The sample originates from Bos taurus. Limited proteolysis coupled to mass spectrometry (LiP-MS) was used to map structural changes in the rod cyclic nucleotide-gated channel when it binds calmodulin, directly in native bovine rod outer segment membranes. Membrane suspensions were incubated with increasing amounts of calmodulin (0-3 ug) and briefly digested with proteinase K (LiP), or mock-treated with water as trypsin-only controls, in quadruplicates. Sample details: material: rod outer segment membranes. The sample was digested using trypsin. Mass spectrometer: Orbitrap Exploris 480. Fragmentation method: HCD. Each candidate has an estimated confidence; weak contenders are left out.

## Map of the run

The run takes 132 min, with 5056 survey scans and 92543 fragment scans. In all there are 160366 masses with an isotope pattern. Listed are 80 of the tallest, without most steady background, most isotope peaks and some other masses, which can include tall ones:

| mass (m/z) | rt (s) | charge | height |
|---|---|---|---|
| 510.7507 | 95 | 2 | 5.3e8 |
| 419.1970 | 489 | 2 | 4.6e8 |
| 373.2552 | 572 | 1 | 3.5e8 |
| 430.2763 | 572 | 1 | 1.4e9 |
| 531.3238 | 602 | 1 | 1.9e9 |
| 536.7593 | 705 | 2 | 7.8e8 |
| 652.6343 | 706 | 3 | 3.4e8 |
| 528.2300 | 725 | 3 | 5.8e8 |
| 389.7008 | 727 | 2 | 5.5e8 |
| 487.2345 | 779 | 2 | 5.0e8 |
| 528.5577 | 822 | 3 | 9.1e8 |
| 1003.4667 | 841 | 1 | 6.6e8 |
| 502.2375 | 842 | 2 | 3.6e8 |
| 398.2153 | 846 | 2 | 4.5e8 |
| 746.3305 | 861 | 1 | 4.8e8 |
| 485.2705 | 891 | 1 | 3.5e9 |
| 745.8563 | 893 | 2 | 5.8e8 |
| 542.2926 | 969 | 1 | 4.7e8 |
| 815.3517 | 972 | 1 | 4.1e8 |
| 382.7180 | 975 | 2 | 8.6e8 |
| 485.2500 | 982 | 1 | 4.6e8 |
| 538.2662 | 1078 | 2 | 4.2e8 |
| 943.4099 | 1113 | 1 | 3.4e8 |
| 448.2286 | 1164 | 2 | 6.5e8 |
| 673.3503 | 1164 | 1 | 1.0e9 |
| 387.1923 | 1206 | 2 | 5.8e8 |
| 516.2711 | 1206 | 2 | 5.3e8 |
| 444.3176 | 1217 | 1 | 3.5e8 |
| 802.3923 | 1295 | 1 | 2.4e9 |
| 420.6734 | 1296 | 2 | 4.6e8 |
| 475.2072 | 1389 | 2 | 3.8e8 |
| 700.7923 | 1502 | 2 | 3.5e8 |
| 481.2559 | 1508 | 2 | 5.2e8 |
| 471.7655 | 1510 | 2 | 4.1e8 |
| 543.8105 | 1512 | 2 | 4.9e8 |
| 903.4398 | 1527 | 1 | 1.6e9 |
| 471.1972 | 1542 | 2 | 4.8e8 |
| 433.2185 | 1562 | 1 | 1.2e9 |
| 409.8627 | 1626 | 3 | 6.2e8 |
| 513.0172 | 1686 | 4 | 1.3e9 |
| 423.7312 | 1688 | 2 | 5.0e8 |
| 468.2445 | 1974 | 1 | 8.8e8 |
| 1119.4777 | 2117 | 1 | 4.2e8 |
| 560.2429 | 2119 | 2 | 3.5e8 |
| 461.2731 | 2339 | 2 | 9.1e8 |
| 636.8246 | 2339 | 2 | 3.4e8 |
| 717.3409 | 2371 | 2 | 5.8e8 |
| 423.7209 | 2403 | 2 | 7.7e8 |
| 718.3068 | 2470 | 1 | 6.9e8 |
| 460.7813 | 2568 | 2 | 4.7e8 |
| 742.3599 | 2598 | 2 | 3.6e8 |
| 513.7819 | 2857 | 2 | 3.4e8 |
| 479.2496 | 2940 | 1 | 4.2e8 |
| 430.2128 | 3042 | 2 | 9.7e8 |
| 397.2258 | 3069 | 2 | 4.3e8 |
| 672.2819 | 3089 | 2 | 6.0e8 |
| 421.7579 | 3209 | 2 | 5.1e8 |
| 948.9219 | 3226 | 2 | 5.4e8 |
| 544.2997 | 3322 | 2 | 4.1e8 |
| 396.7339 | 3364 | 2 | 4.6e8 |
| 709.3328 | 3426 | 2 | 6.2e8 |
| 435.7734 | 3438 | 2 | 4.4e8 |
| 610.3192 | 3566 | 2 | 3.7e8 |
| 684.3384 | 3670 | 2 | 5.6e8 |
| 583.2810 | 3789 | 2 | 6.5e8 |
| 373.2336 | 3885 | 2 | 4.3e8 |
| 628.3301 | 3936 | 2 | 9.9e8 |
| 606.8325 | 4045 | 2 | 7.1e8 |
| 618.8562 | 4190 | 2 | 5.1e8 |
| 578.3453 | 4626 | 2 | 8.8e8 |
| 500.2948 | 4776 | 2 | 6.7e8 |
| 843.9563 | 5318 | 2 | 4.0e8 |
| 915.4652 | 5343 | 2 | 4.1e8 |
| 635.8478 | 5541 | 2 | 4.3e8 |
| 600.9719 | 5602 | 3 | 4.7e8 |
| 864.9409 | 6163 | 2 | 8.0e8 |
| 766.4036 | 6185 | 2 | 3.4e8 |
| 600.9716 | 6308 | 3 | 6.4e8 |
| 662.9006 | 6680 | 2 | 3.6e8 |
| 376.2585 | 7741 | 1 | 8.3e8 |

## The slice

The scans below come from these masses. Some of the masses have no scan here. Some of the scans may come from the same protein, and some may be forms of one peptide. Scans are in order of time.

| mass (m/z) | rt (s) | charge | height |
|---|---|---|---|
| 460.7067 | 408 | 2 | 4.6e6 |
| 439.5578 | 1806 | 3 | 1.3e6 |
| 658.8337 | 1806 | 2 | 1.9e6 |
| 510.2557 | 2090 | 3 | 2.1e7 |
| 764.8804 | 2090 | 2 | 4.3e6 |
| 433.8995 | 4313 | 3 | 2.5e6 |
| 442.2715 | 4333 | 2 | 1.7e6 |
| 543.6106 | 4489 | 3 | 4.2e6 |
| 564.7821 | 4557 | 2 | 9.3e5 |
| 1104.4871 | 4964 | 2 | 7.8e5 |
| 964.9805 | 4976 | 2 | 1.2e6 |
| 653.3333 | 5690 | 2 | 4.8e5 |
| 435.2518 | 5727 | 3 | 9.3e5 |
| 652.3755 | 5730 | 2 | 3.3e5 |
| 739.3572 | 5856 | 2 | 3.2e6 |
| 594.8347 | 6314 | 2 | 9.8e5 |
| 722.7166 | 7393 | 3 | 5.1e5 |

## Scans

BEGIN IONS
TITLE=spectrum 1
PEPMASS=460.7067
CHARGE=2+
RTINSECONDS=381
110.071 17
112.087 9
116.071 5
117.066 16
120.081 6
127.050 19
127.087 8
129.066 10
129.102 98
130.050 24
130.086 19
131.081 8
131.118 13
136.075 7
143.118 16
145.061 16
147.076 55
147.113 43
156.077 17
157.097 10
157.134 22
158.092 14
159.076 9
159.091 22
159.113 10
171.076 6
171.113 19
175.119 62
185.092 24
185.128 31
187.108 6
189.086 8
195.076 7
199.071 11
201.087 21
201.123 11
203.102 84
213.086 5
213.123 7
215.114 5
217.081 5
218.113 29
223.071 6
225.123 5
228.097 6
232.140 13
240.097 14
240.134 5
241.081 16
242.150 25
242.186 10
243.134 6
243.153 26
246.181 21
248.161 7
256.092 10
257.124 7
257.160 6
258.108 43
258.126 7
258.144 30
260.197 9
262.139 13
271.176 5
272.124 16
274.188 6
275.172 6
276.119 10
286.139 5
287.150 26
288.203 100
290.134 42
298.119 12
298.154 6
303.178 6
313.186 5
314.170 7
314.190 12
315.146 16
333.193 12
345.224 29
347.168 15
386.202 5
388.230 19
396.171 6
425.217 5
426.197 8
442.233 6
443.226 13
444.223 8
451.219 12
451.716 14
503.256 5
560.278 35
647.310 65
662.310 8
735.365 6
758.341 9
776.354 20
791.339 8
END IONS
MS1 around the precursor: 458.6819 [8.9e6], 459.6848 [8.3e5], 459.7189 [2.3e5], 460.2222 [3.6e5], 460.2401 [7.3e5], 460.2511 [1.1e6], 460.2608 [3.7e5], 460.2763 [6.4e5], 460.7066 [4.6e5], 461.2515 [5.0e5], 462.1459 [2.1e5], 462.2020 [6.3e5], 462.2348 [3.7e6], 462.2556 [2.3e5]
Peptide call: unidentified

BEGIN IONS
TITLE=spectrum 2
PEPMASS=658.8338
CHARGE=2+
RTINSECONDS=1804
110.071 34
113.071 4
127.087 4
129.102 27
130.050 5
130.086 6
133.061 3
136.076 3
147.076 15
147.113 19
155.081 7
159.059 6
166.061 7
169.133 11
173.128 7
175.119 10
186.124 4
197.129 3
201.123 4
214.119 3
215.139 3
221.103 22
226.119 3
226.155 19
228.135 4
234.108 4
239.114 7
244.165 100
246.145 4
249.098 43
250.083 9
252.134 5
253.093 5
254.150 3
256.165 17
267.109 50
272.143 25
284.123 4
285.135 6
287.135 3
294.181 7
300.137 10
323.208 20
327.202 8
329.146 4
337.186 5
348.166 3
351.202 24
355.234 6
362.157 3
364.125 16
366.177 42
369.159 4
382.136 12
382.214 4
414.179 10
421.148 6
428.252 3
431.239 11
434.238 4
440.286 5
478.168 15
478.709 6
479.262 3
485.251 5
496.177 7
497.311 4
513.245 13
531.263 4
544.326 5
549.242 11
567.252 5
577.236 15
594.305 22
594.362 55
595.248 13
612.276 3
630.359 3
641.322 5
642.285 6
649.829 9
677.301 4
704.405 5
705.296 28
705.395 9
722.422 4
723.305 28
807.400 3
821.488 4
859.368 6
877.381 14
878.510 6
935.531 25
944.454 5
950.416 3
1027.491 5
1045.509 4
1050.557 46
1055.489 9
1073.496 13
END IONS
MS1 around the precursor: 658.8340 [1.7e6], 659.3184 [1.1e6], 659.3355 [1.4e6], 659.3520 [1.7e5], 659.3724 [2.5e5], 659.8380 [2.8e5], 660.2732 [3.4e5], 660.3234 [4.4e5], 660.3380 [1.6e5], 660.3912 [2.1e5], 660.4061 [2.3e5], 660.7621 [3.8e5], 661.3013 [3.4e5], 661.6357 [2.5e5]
Peptide call: EHDGGVQPGPVPK
Match probability: 0.99
Assigned peaks: 110.07: imm(H), 127.09: internal PG-CO, 129.10: y_1-H2O, 130.09: y_1-NH3, 147.11: y_1, 155.08: internal PG, 169.13: internal PV-CO, 197.13: internal PV, 214.12: internal GGV, 226.12: internal QP, 226.16: y_2-H2O, 228.14: internal VQ, 239.11: a_2, 244.17: y_2, 249.10: b_2-H2O, 252.13: internal PGP, 253.09: internal HD, 254.15: internal GPV, 267.11: b_2, 294.18: internal PVP, 329.15: internal DGGV, 351.20: internal PGPV, 362.16: b_7++, 364.13: b_3-H2O, 382.14: b_3, 421.15: b_4-H2O, 440.29: y_4, 478.17: b_5-H2O, 496.18: b_5, 497.31: y_5, 567.25: a_6, 577.24: b_6-H2O, 594.36: y_6, 595.25: b_6, 649.83: precursor-H2O++, 705.30: b_7-H2O, 705.40: y_7-NH3, 722.42: y_7, 723.31: b_7, 821.49: y_8, 859.37: b_9-H2O, 877.38: b_9, 878.51: y_9, 935.53: y_10, 1045.51: a_11, 1050.56: y_11, 1055.49: b_11-H2O, 1073.50: b_11

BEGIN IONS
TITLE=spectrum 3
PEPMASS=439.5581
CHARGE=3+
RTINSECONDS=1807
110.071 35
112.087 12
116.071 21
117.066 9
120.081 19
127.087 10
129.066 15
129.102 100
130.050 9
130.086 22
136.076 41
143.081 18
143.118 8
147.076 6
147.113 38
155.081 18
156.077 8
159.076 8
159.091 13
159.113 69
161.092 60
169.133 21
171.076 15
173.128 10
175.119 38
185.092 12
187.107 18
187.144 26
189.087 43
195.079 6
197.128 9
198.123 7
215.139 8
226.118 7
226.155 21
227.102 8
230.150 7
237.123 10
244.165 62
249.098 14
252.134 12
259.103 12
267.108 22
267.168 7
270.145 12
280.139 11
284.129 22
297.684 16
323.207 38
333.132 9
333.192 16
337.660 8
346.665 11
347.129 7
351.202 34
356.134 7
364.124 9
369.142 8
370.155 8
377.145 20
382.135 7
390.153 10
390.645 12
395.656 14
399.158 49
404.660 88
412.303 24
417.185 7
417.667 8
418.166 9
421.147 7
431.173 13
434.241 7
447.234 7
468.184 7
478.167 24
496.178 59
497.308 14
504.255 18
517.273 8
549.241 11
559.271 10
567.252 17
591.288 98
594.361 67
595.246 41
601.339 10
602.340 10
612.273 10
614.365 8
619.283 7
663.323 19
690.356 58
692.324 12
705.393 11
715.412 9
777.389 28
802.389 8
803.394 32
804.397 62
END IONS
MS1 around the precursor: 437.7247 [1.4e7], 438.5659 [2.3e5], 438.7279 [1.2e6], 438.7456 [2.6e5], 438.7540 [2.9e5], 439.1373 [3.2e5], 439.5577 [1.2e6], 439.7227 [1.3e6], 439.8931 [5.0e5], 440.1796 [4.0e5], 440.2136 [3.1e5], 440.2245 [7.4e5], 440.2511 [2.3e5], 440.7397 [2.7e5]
Same neutral mass as scan 2, in a different charge state and at about the same time. Shared peaks include scan 2's b_2, b_3, b_5, b_6, y_1, y_2, y_5 and y_6.
Peptide call: EHDGGVQPGPVPK
Match probability: 0.99
Assigned peaks: 110.07: imm(H), 129.10: y_1-H2O, 130.09: y_1-NH3, 147.11: y_1, 226.16: y_2-H2O, 244.17: y_2, 249.10: b_2-H2O, 252.13: internal PGP, 267.11: b_2, 297.68: y_6++, 351.20: internal PGPV, 364.12: b_3-H2O, 382.14: b_3, 421.15: b_4-H2O, 468.18: a_5, 478.17: b_5-H2O, 496.18: b_5, 497.31: y_5, 517.27: y_11-NH3++, 567.25: a_6, 594.36: y_6, 595.25: b_6, 705.39: y_7-NH3

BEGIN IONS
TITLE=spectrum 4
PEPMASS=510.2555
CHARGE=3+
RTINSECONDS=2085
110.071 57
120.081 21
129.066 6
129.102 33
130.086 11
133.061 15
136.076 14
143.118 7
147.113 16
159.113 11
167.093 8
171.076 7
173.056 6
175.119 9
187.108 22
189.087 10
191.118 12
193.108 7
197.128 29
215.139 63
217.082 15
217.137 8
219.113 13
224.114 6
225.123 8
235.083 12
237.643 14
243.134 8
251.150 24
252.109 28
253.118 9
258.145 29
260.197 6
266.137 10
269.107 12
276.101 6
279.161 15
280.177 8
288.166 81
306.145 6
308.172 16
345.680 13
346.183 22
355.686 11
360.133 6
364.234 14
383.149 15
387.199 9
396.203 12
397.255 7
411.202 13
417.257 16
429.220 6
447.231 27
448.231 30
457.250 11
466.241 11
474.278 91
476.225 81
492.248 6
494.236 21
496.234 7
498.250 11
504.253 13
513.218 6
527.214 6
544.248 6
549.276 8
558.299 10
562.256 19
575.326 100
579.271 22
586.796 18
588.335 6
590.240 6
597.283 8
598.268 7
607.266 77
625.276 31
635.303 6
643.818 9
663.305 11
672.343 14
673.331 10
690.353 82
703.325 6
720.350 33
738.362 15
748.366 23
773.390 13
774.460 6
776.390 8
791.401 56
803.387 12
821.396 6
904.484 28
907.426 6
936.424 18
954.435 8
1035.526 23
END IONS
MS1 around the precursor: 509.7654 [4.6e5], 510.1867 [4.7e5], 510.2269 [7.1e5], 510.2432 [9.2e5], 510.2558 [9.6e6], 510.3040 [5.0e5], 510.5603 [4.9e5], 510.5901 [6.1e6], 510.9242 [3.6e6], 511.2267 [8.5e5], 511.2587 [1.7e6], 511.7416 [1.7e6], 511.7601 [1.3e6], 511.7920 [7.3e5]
Peptide call: ELNHMLTDTGNRK
Match probability: 0.99
Assigned peaks: 110.07: imm(H), 129.10: y_1-H2O, 130.09: y_1-NH3, 147.11: y_1, 189.09: internal TD-CO, 215.14: a_2, 217.08: internal TD, 224.11: internal NH-CO, 225.12: b_2-H2O, 237.64: y_4++, 243.13: b_2, 252.11: internal NH, 269.11: internal HM, 279.16: y_5-H2O++, 288.17: y_5++, 345.68: y_6++, 383.15: internal NHM, 387.20: y_7-H2O++, 396.20: y_7++, 411.20: b_7-H2O++, 417.26: y_3, 429.22: internal TGNR, 457.25: y_4-NH3, 466.24: a_4, 474.28: y_4, 476.23: b_4-H2O, 494.24: b_4, 496.23: internal LNHM, 504.25: precursor-H2O+++, 558.30: y_5-NH3, 575.33: y_5, 586.80: y_10++, 597.28: a_5, 607.27: b_5-H2O, 625.28: b_5, 635.30: y_11-NH3++, 643.82: y_11++, 672.34: y_6-H2O, 673.33: y_6-NH3, 690.35: y_6, 720.35: b_6-H2O, 738.36: b_6, 773.39: y_7-H2O, 791.40: y_7, 821.40: b_7-H2O, 904.48: y_8, 936.42: b_8-H2O, 954.44: b_8, 1035.53: y_9

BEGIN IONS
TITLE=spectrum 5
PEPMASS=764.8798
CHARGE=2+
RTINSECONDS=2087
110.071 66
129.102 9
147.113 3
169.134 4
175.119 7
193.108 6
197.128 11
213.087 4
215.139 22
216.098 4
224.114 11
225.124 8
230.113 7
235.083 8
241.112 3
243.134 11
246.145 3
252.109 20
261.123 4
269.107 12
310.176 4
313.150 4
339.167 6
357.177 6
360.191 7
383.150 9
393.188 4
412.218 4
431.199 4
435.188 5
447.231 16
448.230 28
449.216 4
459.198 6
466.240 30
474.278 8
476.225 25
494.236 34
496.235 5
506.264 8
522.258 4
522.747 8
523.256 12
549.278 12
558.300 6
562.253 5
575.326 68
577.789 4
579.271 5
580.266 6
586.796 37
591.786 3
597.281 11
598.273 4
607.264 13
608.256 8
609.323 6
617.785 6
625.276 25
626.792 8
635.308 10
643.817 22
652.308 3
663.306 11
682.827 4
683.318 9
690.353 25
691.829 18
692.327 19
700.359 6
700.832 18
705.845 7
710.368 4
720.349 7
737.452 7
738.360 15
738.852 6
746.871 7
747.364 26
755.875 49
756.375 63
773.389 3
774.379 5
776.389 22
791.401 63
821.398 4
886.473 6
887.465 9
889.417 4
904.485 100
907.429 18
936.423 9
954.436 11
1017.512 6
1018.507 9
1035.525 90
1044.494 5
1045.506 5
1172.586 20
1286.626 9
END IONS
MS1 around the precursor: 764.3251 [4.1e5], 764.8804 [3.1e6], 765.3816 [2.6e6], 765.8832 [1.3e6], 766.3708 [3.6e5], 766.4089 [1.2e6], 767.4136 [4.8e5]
The same neutral mass as scan 4, at another charge and at about the same time. The peaks in common include that scan's y_4, y_5, y_6, y_7, y_8, y_9, y_10++ and y_11++.
Peptide call: ELNHMLTDTGNRK
Match probability: 0.99
Assigned peaks: 110.07: imm(H), 129.10: y_1-H2O, 147.11: y_1, 215.14: a_2, 224.11: internal NH-CO, 225.12: b_2-H2O, 241.11: internal HM-CO, 243.13: b_2, 252.11: internal NH, 269.11: internal HM, 339.17: b_3-H2O, 357.18: b_3, 383.15: internal NHM, 466.24: a_4, 474.28: y_4, 476.23: b_4-H2O, 494.24: b_4, 496.24: internal LNHM, 558.30: y_5-NH3, 575.33: y_5, 577.79: y_10-H2O++, 586.80: y_10++, 597.28: a_5, 607.26: b_5-H2O, 608.26: b_5-NH3, 625.28: b_5, 635.31: y_11-NH3++, 643.82: y_11++, 682.83: b_12-H2O++, 683.32: b_12-NH3++, 690.35: y_6, 691.83: b_12++, 692.33: b_12++ iso1, 700.36: y_12++, 710.37: a_6, 720.35: b_6-H2O, 738.36: b_6, 755.88: precursor-H2O++, 756.38: precursor-H2O++ iso1, 773.39: y_7-H2O, 774.38: y_7-NH3, 791.40: y_7, 821.40: b_7-H2O, 886.47: y_8-H2O, 887.47: y_8-NH3, 904.49: y_8, 936.42: b_8-H2O, 954.44: b_8, 1017.51: y_9-H2O, 1018.51: y_9-NH3, 1035.53: y_9, 1172.59: y_10, 1286.63: y_11

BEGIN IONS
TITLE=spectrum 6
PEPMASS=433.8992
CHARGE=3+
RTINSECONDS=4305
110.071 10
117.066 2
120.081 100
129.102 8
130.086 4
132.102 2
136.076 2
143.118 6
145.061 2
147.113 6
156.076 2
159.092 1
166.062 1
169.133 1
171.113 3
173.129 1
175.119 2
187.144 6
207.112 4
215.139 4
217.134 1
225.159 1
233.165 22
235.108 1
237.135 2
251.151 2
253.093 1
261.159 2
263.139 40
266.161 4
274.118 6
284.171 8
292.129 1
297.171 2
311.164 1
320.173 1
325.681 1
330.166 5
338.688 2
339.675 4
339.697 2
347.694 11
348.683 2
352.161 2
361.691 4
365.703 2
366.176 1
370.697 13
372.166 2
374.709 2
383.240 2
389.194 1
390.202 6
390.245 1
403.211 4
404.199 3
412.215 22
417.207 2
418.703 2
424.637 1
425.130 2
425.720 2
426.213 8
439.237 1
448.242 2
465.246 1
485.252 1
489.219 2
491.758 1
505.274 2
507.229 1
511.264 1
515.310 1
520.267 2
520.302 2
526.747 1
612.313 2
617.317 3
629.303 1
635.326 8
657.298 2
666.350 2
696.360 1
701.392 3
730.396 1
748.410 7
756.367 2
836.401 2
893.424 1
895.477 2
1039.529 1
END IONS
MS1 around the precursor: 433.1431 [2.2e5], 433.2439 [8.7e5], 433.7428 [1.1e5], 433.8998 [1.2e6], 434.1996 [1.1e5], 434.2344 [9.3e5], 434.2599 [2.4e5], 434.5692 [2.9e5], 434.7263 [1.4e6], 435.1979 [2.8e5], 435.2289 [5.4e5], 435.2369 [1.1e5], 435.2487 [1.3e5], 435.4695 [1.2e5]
Peptide call: FLGSFIDHVHK
Match probability: 0.99
Assigned peaks: 110.07: imm(H), 117.07: internal GS-CO, 120.08: imm(F), 129.10: y_1-H2O, 130.09: y_1-NH3, 143.12: internal LG-CO, 145.06: internal GS, 147.11: y_1, 171.11: internal LG, 207.11: internal SF-CO, 233.17: a_2, 235.11: internal SF, 237.14: internal HV, 253.09: internal DH, 261.16: b_2, 266.16: y_2-H2O, 274.12: internal GSF-H2O, 284.17: y_2, 292.13: internal GSF, 352.16: internal DHV, 365.70: y_6-H2O++, 366.18: internal IDH, 374.71: y_6++, 383.24: y_3, 439.24: y_7-H2O++, 448.24: y_7++, 465.25: internal IDHV, 489.22: internal DHVH, 491.76: y_8++, 511.26: y_9-H2O++, 520.27: y_9++, 520.30: y_4, 617.32: y_5-H2O, 635.33: y_5, 730.40: y_6-H2O, 748.41: y_6, 895.48: y_7, 1039.53: y_9

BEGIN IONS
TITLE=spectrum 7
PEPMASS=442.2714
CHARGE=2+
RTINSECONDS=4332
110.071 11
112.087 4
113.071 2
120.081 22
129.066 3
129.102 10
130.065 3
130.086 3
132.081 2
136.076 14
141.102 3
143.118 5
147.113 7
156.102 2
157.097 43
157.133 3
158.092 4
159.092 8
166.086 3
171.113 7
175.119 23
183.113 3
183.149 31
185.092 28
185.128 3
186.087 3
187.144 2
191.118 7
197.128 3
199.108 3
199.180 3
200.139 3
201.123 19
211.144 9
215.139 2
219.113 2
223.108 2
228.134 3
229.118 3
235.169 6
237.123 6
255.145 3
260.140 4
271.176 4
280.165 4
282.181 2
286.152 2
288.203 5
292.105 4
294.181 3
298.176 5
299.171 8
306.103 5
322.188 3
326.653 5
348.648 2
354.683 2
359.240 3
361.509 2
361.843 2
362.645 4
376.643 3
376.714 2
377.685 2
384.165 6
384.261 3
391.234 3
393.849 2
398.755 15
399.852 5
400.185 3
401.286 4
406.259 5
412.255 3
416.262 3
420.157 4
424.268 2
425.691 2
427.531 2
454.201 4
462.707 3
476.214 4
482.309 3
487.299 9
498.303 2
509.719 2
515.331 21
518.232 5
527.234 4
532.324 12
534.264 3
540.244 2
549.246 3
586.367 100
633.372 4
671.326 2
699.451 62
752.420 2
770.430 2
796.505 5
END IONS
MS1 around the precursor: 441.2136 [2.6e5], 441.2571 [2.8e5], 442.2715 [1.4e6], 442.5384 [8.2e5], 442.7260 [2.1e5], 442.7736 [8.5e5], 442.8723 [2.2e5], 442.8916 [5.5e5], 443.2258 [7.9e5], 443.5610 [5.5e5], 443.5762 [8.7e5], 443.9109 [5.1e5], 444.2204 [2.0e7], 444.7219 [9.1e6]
Peptide call: SPIANLIR
Match probability: 0.99
Assigned peaks: 112.09: imm(R-NH3), 157.10: a_2, 157.13: internal IA-CO, 158.09: y_1-NH3, 175.12: y_1, 183.15: internal PI-CO, 185.09: b_2, 185.13: internal IA, 186.09: internal AN, 200.14: internal NL-CO, 211.14: internal PI, 228.13: internal NL, 271.18: y_2-NH3, 280.17: b_3-H2O, 282.18: internal PIA, 288.20: y_2, 298.18: b_3, 299.17: internal IAN, 384.26: y_3-NH3, 398.76: y_7++, 401.29: y_3, 412.26: internal IANL, 498.30: y_4-NH3, 515.33: y_4, 586.37: y_5, 699.45: y_6, 796.51: y_7

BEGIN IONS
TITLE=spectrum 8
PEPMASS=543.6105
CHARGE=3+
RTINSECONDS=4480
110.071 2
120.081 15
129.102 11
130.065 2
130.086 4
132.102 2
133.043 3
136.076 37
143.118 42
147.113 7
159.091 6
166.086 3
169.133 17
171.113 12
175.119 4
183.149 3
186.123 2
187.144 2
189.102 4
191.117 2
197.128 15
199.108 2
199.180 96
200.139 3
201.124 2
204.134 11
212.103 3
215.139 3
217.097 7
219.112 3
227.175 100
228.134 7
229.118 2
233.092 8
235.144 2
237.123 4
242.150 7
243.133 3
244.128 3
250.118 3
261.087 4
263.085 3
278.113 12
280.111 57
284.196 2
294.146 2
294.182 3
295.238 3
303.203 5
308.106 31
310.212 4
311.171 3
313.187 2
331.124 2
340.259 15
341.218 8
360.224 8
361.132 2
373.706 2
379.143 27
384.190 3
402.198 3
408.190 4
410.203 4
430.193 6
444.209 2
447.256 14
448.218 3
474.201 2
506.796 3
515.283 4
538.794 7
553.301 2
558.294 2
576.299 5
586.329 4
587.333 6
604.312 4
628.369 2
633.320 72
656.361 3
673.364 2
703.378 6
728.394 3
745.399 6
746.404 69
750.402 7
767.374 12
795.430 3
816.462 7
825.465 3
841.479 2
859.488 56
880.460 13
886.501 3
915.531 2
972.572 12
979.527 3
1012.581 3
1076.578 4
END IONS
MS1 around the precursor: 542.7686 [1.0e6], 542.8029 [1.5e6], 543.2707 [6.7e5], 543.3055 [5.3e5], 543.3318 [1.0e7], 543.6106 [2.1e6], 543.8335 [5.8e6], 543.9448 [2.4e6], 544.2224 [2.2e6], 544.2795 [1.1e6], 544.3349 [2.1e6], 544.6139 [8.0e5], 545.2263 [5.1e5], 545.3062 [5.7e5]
Peptide call: no peptide assigned
Seems to contain ions of: ILIIGESGVGK (2+, m/z 543.33): 147.11: y_1, 204.13: y_2, 227.18: b_2, 303.20: y_3, 340.26: b_3, 360.22: y_4, 447.26: y_5, 576.30: y_6, 633.32: y_7, 746.40: y_8, 859.49: y_9, 972.57: y_10

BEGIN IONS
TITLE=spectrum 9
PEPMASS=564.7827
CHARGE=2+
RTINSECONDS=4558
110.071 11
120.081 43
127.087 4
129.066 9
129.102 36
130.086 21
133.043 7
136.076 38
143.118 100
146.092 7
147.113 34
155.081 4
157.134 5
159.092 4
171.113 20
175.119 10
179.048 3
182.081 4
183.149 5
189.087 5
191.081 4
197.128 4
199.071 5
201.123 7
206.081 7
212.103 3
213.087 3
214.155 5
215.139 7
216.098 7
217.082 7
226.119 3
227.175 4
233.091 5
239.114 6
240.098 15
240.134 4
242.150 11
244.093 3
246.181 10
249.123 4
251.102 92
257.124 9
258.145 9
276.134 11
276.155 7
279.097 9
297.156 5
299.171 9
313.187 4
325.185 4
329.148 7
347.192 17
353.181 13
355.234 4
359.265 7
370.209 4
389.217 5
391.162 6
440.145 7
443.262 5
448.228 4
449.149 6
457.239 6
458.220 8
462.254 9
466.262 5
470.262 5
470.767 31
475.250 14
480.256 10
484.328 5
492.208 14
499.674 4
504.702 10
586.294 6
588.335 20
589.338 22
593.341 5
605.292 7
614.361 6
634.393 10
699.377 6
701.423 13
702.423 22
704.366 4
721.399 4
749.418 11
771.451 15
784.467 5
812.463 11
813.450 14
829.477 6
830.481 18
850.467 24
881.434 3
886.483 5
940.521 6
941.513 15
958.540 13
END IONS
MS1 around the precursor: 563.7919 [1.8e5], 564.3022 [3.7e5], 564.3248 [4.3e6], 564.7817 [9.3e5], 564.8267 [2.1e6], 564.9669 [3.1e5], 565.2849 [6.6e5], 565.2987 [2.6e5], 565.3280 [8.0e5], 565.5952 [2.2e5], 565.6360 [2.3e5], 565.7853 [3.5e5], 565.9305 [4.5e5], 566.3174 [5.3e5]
Peptide call: DYTDFQIVK
Match probability: 0.85
Other possibilities: something unlisted [0.15]
Assigned peaks: 120.08: imm(F), 129.10: y_1-H2O, 130.09: y_1-NH3, 136.08: imm(Y), 147.11: y_1, 246.18: y_2, 251.10: a_2, 279.10: b_2, 359.27: y_3, 389.22: internal FQI, 391.16: internal DFQ, 492.21: internal TDFQ, 634.39: y_5, 749.42: y_6, 850.47: y_7

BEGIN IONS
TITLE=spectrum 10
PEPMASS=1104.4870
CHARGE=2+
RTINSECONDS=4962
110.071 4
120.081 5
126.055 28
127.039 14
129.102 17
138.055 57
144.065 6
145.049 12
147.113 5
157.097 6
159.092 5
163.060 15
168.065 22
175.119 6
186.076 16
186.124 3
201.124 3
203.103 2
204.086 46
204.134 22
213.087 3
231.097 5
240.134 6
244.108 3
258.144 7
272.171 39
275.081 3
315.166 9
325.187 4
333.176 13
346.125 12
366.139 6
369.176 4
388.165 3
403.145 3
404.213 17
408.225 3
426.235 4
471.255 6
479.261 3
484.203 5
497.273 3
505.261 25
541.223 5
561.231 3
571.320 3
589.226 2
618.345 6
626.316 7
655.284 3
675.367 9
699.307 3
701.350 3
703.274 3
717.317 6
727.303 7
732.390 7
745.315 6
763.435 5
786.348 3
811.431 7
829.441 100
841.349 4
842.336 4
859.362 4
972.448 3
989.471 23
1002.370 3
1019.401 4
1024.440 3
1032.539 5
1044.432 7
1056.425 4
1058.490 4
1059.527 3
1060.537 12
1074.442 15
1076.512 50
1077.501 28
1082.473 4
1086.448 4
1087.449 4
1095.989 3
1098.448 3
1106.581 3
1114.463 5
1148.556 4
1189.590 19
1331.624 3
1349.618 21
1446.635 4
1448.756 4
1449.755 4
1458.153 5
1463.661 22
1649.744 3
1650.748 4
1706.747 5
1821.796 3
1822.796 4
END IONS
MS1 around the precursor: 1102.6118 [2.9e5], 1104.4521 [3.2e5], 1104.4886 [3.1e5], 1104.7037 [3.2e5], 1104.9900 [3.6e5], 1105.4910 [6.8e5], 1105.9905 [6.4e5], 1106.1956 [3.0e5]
Peptide call: GVTEDGWNC[Carbamidomethyl]ISC[Carbamidomethyl]PGGLTAEGK
Match probability: 0.99
Assigned peaks: 129.10: a_2, 147.11: y_1, 157.10: b_2, 159.09: imm(W), 186.12: y_2-H2O, 201.12: internal VT, 203.10: internal TE-CO, 204.13: y_2, 213.09: internal TE-H2O, 231.10: internal TE, 240.13: b_3-H2O, 244.11: internal GW, 258.14: b_3, 275.08: internal NC[Carbamidomethyl], 315.17: y_3-H2O, 325.19: internal PGGL, 333.18: y_3, 346.13: internal TED, 369.18: b_4-H2O, 388.17: internal NC[Carbamidomethyl]I, 403.15: internal TEDG, 404.21: y_4, 426.24: internal PGGLT, 484.20: b_5-H2O, 497.27: internal PGGLTA, 505.26: y_5, 541.22: b_6-H2O, 618.35: y_6, 675.37: y_7, 717.32: a_7, 727.30: b_7-H2O, 732.39: y_8, 745.32: b_7, 811.43: y_9-H2O, 829.44: y_9, 841.35: b_8-H2O, 842.34: b_8-NH3, 859.36: b_8, 972.45: y_10-NH3, 989.47: y_10, 1002.37: b_9-NH3, 1058.49: y_11-H2O, 1076.51: y_11, 1114.46: b_10-H2O, 1189.59: y_12, 1349.62: y_13, 1446.64: y_14-NH3, 1463.66: y_14, 1649.74: y_15, 1650.75: y_15 iso1, 1706.75: y_16, 1821.80: y_17, 1822.80: y_17 iso1

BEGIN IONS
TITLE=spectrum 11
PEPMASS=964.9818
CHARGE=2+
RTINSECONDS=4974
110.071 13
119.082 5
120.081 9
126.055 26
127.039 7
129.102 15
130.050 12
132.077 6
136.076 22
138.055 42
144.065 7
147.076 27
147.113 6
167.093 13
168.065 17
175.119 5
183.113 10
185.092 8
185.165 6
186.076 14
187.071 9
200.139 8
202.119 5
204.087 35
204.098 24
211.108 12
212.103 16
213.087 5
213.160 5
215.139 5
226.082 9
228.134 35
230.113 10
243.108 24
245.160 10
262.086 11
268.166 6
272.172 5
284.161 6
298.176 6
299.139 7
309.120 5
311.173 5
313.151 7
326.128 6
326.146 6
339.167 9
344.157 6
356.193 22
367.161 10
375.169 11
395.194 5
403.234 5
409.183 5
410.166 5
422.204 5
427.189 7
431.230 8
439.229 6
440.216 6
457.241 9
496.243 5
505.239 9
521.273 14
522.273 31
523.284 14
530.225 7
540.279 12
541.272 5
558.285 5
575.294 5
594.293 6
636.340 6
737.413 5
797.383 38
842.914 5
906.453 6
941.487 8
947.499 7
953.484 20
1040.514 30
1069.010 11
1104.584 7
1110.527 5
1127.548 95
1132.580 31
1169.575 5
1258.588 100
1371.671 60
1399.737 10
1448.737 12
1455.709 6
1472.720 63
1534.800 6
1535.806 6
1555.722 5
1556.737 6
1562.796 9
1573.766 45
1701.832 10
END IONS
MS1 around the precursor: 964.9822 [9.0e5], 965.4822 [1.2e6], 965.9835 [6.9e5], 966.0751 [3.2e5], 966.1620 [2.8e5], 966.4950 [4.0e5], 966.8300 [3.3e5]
Peptide call: LNQTTLMSSRPGLYYGQ
Match probability: 0.99
Assigned peaks: 130.05: y_1-NH3, 136.08: imm(Y), 147.08: y_1, 187.07: y_2-NH3, 200.14: a_2, 202.12: internal QT-CO, 204.10: y_2, 211.11: b_2-NH3, 212.10: internal QT-H2O, 215.14: internal TL, 228.13: b_2, 230.11: internal QT, 243.11: internal NQ, 268.17: internal PGL, 326.15: internal NQT-H2O, 339.17: b_3-NH3, 344.16: internal NQT, 356.19: b_3, 367.16: y_3, 431.23: internal PGLY, 439.23: b_4-H2O, 440.22: b_4-NH3, 457.24: b_4, 530.23: y_4, 540.28: b_5-H2O, 558.29: b_5, 594.29: internal PGLYY, 797.38: y_7, 953.48: y_8, 1040.51: y_9, 1104.58: a_10, 1110.53: y_10-NH3, 1127.55: y_10, 1132.58: b_10, 1258.59: y_11, 1371.67: y_12, 1399.74: b_13, 1472.72: y_13, 1534.80: a_14, 1535.81: a_14 iso1, 1556.74: y_14-NH3, 1562.80: b_14, 1573.77: y_14, 1701.83: y_15

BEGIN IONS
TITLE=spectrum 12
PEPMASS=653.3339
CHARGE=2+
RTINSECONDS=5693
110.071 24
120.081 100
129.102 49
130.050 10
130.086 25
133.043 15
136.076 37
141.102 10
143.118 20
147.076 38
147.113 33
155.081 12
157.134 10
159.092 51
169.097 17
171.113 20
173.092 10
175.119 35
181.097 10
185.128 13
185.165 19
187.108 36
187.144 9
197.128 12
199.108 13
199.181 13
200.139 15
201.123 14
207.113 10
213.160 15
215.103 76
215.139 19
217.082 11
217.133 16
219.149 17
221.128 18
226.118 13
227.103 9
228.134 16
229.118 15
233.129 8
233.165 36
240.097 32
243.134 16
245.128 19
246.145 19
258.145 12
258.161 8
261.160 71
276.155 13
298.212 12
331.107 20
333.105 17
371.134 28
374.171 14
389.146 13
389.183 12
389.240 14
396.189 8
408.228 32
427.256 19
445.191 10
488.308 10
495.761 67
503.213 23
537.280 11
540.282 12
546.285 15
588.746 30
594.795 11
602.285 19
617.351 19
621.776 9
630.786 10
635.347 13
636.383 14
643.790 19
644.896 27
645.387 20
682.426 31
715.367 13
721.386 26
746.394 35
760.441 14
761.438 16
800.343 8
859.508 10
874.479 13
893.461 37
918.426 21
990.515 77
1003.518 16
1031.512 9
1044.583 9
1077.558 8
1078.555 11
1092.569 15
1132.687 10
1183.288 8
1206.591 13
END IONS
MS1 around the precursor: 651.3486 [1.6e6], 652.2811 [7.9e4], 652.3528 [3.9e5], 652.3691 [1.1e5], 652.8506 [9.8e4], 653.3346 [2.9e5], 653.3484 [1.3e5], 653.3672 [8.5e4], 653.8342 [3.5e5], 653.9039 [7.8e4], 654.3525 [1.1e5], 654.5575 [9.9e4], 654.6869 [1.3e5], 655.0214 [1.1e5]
Peptide call: VDTPFEEVLEK
Match probability: 0.99
Assigned peaks: 120.08: imm(F), 129.10: y_1-H2O, 130.09: y_1-NH3, 147.11: y_1, 187.11: a_2, 215.10: b_2, 258.15: y_2-H2O, 276.16: y_2, 374.17: internal PFE, 389.24: y_3, 488.31: y_4, 495.76: y_8++, 503.21: internal PFEE, 537.28: y_9-H2O++, 546.29: y_9++, 594.80: y_10-H2O++, 602.29: internal PFEEV, 617.35: y_5, 715.37: internal PFEEVL, 746.39: y_6, 800.34: b_7-H2O, 893.46: y_7, 990.52: y_8, 1206.59: y_10

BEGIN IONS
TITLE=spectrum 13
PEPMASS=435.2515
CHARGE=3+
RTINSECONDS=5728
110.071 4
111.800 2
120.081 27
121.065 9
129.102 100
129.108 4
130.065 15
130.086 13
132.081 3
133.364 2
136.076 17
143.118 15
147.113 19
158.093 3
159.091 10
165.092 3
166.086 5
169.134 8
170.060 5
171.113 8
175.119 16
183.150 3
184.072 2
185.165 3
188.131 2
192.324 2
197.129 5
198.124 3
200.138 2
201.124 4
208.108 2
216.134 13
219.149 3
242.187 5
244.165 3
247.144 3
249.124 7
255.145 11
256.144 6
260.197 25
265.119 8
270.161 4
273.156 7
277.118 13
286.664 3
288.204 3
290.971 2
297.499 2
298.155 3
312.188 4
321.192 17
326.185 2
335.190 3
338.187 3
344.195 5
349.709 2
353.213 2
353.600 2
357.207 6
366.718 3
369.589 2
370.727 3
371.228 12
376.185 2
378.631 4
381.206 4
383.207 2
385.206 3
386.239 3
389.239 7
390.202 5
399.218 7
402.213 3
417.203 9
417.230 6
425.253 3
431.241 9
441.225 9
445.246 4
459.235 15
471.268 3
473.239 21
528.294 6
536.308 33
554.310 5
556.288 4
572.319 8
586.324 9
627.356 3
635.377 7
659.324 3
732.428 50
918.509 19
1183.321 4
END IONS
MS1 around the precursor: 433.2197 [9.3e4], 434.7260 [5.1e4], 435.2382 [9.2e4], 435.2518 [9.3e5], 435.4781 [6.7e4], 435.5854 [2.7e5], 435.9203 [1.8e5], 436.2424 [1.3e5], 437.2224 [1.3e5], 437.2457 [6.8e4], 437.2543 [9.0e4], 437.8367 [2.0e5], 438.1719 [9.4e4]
Peptide call: LGSKWPVFELK
Match probability: 0.99
Assigned peaks: 120.08: imm(F), 129.10: y_1-H2O, 130.09: y_1-NH3, 143.12: a_2, 147.11: y_1, 159.09: imm(W), 171.11: b_2, 242.19: y_2-H2O, 255.15: internal GSK-H2O, 260.20: y_2, 273.16: internal GSK, 286.66: b_5++, 326.19: b_6-H2O++, 335.19: b_6++, 344.20: internal PVF, 366.72: y_6++, 371.23: y_3-H2O, 376.19: internal VFE, 383.21: internal WPV, 386.24: b_4, 389.24: y_3, 390.20: internal FEL, 402.21: internal SKW, 459.24: internal GSKW, 473.24: internal PVFE, 536.31: y_4, 554.31: b_5-H2O, 572.32: b_5, 586.32: internal PVFEL, 635.38: y_5, 732.43: y_6, 918.51: y_7

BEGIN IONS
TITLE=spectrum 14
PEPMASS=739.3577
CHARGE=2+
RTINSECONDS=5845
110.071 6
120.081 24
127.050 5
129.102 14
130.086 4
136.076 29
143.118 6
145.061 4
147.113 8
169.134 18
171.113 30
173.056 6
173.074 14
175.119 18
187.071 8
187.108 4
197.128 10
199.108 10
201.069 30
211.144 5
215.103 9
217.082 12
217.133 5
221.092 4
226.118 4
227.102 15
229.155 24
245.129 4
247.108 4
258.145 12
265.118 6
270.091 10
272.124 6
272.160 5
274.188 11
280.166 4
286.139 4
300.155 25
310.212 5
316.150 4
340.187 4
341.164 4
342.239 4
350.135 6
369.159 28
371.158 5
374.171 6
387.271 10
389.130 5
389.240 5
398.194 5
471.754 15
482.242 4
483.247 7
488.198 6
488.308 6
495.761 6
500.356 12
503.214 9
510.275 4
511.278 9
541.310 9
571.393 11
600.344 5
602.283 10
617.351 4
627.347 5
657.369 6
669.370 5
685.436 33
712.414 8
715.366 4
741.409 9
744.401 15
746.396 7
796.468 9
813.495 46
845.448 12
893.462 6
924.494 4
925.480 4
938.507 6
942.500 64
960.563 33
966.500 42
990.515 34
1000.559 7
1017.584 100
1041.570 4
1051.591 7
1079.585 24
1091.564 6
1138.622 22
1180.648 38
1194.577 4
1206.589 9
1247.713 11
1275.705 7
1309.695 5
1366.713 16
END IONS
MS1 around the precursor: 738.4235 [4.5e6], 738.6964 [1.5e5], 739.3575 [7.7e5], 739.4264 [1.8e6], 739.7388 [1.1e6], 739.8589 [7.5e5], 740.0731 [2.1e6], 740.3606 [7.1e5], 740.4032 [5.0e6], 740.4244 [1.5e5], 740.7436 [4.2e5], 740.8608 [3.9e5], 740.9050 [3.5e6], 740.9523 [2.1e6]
Against scan 12, the neutral mass is about 172.05 Da heavier. Shared peaks include scan 12's y_3, y_4, y_5, y_6, y_7, y_8, y_8++ and y_10.
Peptide call: GDVDTPFEEVLEK
Match probability: 0.90
Assigned peaks: 120.08: imm(F), 129.10: y_1-H2O, 130.09: y_1-NH3, 145.06: a_2, 147.11: y_1, 173.06: b_2, 258.15: y_2-H2O, 272.12: b_3, 389.24: y_3, 488.20: b_5, 488.31: y_4, 495.76: y_8++, 617.35: y_5, 746.40: y_6, 893.46: y_7, 990.52: y_8, 1091.56: y_9, 1206.59: y_10

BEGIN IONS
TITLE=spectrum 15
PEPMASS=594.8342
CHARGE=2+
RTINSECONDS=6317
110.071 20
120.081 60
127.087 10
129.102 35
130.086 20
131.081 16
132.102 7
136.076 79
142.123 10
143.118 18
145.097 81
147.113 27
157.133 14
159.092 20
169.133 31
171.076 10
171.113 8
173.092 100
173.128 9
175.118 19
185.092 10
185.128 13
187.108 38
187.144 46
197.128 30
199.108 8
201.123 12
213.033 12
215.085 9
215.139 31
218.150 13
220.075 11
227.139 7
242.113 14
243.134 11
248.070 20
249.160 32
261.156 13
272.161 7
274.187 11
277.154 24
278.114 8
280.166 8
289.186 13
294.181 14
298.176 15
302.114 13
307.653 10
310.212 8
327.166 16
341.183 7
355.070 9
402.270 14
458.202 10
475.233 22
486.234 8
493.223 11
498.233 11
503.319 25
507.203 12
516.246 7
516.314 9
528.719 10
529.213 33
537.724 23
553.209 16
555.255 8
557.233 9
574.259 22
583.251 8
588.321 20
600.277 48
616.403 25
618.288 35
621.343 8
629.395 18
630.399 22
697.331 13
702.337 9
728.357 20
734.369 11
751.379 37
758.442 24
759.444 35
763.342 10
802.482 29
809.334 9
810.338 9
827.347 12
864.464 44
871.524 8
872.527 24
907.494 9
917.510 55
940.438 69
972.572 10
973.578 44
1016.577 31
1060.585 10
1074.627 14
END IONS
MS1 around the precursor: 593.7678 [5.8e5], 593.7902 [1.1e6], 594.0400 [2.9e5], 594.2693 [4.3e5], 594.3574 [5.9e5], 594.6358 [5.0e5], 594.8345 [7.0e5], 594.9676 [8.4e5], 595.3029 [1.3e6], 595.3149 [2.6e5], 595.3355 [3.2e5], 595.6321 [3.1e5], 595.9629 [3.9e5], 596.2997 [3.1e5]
Peptide call: TAVDWLTLAAK
Match probability: 0.99
Assigned peaks: 129.10: y_1-H2O, 130.09: y_1-NH3, 145.10: a_2, 147.11: y_1, 159.09: imm(W), 173.09: b_2, 201.12: y_2-NH3, 218.15: y_2, 272.16: b_3, 289.19: y_3, 402.27: y_4, 503.32: y_5, 516.25: internal DWLT, 555.26: b_5-H2O, 616.40: y_6, 802.48: y_7, 917.51: y_8, 1016.58: y_9

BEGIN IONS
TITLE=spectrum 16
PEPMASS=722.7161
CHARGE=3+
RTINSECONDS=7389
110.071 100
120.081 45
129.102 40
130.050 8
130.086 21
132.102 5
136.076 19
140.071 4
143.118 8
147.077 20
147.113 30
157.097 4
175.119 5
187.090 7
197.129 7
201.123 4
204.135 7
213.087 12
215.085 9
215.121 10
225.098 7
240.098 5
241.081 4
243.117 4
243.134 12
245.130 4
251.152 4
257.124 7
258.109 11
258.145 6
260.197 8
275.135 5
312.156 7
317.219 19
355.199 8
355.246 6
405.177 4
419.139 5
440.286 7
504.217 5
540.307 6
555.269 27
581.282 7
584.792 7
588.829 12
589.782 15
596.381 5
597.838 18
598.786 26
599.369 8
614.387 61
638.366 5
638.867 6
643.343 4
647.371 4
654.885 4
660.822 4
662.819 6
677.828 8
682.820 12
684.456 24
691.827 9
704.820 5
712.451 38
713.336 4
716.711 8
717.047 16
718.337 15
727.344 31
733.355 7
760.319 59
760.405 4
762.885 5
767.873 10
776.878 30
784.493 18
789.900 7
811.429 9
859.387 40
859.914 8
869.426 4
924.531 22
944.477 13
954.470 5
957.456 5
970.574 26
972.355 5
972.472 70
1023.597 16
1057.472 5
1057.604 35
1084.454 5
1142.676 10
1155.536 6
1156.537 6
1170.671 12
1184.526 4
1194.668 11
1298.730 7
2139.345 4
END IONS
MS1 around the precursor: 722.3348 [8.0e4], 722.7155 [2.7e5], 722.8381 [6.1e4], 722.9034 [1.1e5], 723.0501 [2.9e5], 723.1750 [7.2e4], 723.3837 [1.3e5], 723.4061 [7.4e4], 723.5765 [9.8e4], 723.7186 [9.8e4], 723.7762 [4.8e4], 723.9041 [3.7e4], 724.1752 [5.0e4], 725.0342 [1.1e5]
Peptide call: M[Oxidation]LVSSED[Dehydrated]VLHSWAVPSLGLK
Match probability: 0.30
Other possibilities: M[Oxidation]LVSSE[Dehydrated]DVLHSWAVPSLGLK [0.20]; M[Oxidation]LVS[Dehydrated]SEDVLHSWAVPSLGLK [0.20]; M[Oxidation]LVSS[Dehydrated]EDVLHSWAVPSLGLK [0.20]; something unlisted [0.10]
Assigned peaks (first sequence): 110.07: imm(H), 129.10: y_1-H2O, 130.09: y_1-NH3, 147.11: y_1, 197.13: b_2-CH4SO, 201.12: internal SL, 225.10: internal HS, 243.12: b_2-H2O, 251.15: internal LH, 258.15: internal SLG, 260.20: y_2, 317.22: y_3, 355.20: internal AVPS, 555.27: b_10++, 588.83: y_11-H2O++, 589.78: b_11-H2O++, 596.38: y_6-H2O, 597.84: y_11++, 598.79: b_11++, 614.39: y_6, 682.82: b_12-H2O++, 691.83: b_12++, 716.71: precursor-H2O+++, 717.05: precursor-H2O+++ iso1, 718.34: b_13-H2O++, 727.34: b_13++, 760.32: b_7, 767.87: b_14-H2O++, 776.88: b_14++, 784.49: y_8, 859.39: b_8, 859.91: b_16-H2O++, 944.48: a_9, 954.47: b_9-H2O, 970.57: y_9, 972.47: b_9, 1057.60: y_10, 1194.67: y_11

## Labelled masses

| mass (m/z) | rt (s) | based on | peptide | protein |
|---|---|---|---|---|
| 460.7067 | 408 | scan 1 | unlabelled | - |
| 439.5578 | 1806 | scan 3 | EHDGGVQPGPVPK | WFS1 |
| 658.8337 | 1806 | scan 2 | EHDGGVQPGPVPK | WFS1 |
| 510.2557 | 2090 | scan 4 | ELNHMLTDTGNRK | S100A16 |
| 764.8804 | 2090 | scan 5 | ELNHMLTDTGNRK | S100A16 |
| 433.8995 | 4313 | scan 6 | FLGSFIDHVHK | TMEM67 |
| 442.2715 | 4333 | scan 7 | SPIANLIR | S100A16 |
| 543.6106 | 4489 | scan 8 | unlabelled | - |
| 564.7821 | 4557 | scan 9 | DYTDFQIVK | ACYP1 |
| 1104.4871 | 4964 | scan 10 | GVTEDGWNC[Carbamidomethyl]ISC[Carbamidomethyl]PGGLTAEGK | TMEM67 |
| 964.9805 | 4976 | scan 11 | LNQTTLMSSRPGLYYGQ | MT-CO2 |
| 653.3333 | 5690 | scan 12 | VDTPFEEVLEK | WFS1 |
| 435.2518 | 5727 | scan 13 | LGSKWPVFELK | WFS1 |
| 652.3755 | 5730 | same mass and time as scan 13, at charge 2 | LGSKWPVFELK | WFS1 |
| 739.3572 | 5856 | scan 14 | GDVDTPFEEVLEK | WFS1 |
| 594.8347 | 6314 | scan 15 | TAVDWLTLAAK | WFS1 |
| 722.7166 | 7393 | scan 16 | M[Oxidation]LVSSED[Dehydrated]VLHSWAVPSLGLK (site uncertain) | MT-CO2 |

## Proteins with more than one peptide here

- Scans 2, 3, 12, 13, 14 and 15: 5 peptides of Wolframin (WFS1, G3N348). These scans cover residues 82-94, 125-135, 209-221 and 831-841 of its 888 residues.
- Scans 4, 5 and 7: 2 peptides of Protein S100-A16 (S100A16, Q0VCM0). These scans cover residues 45-57 and 88-95 of its 103 residues.
- Scans 6 and 10: 2 peptides of Transmembrane protein 67 (TMEM67, F1MGL5). These scans cover residues 107-127 and 882-892 of its 997 residues.
- Scans 11 and 16: 2 peptides of Cytochrome c oxidase subunit 2 (MT-CO2, P68530). These scans cover residues 152-171 and 179-195 of its 227 residues.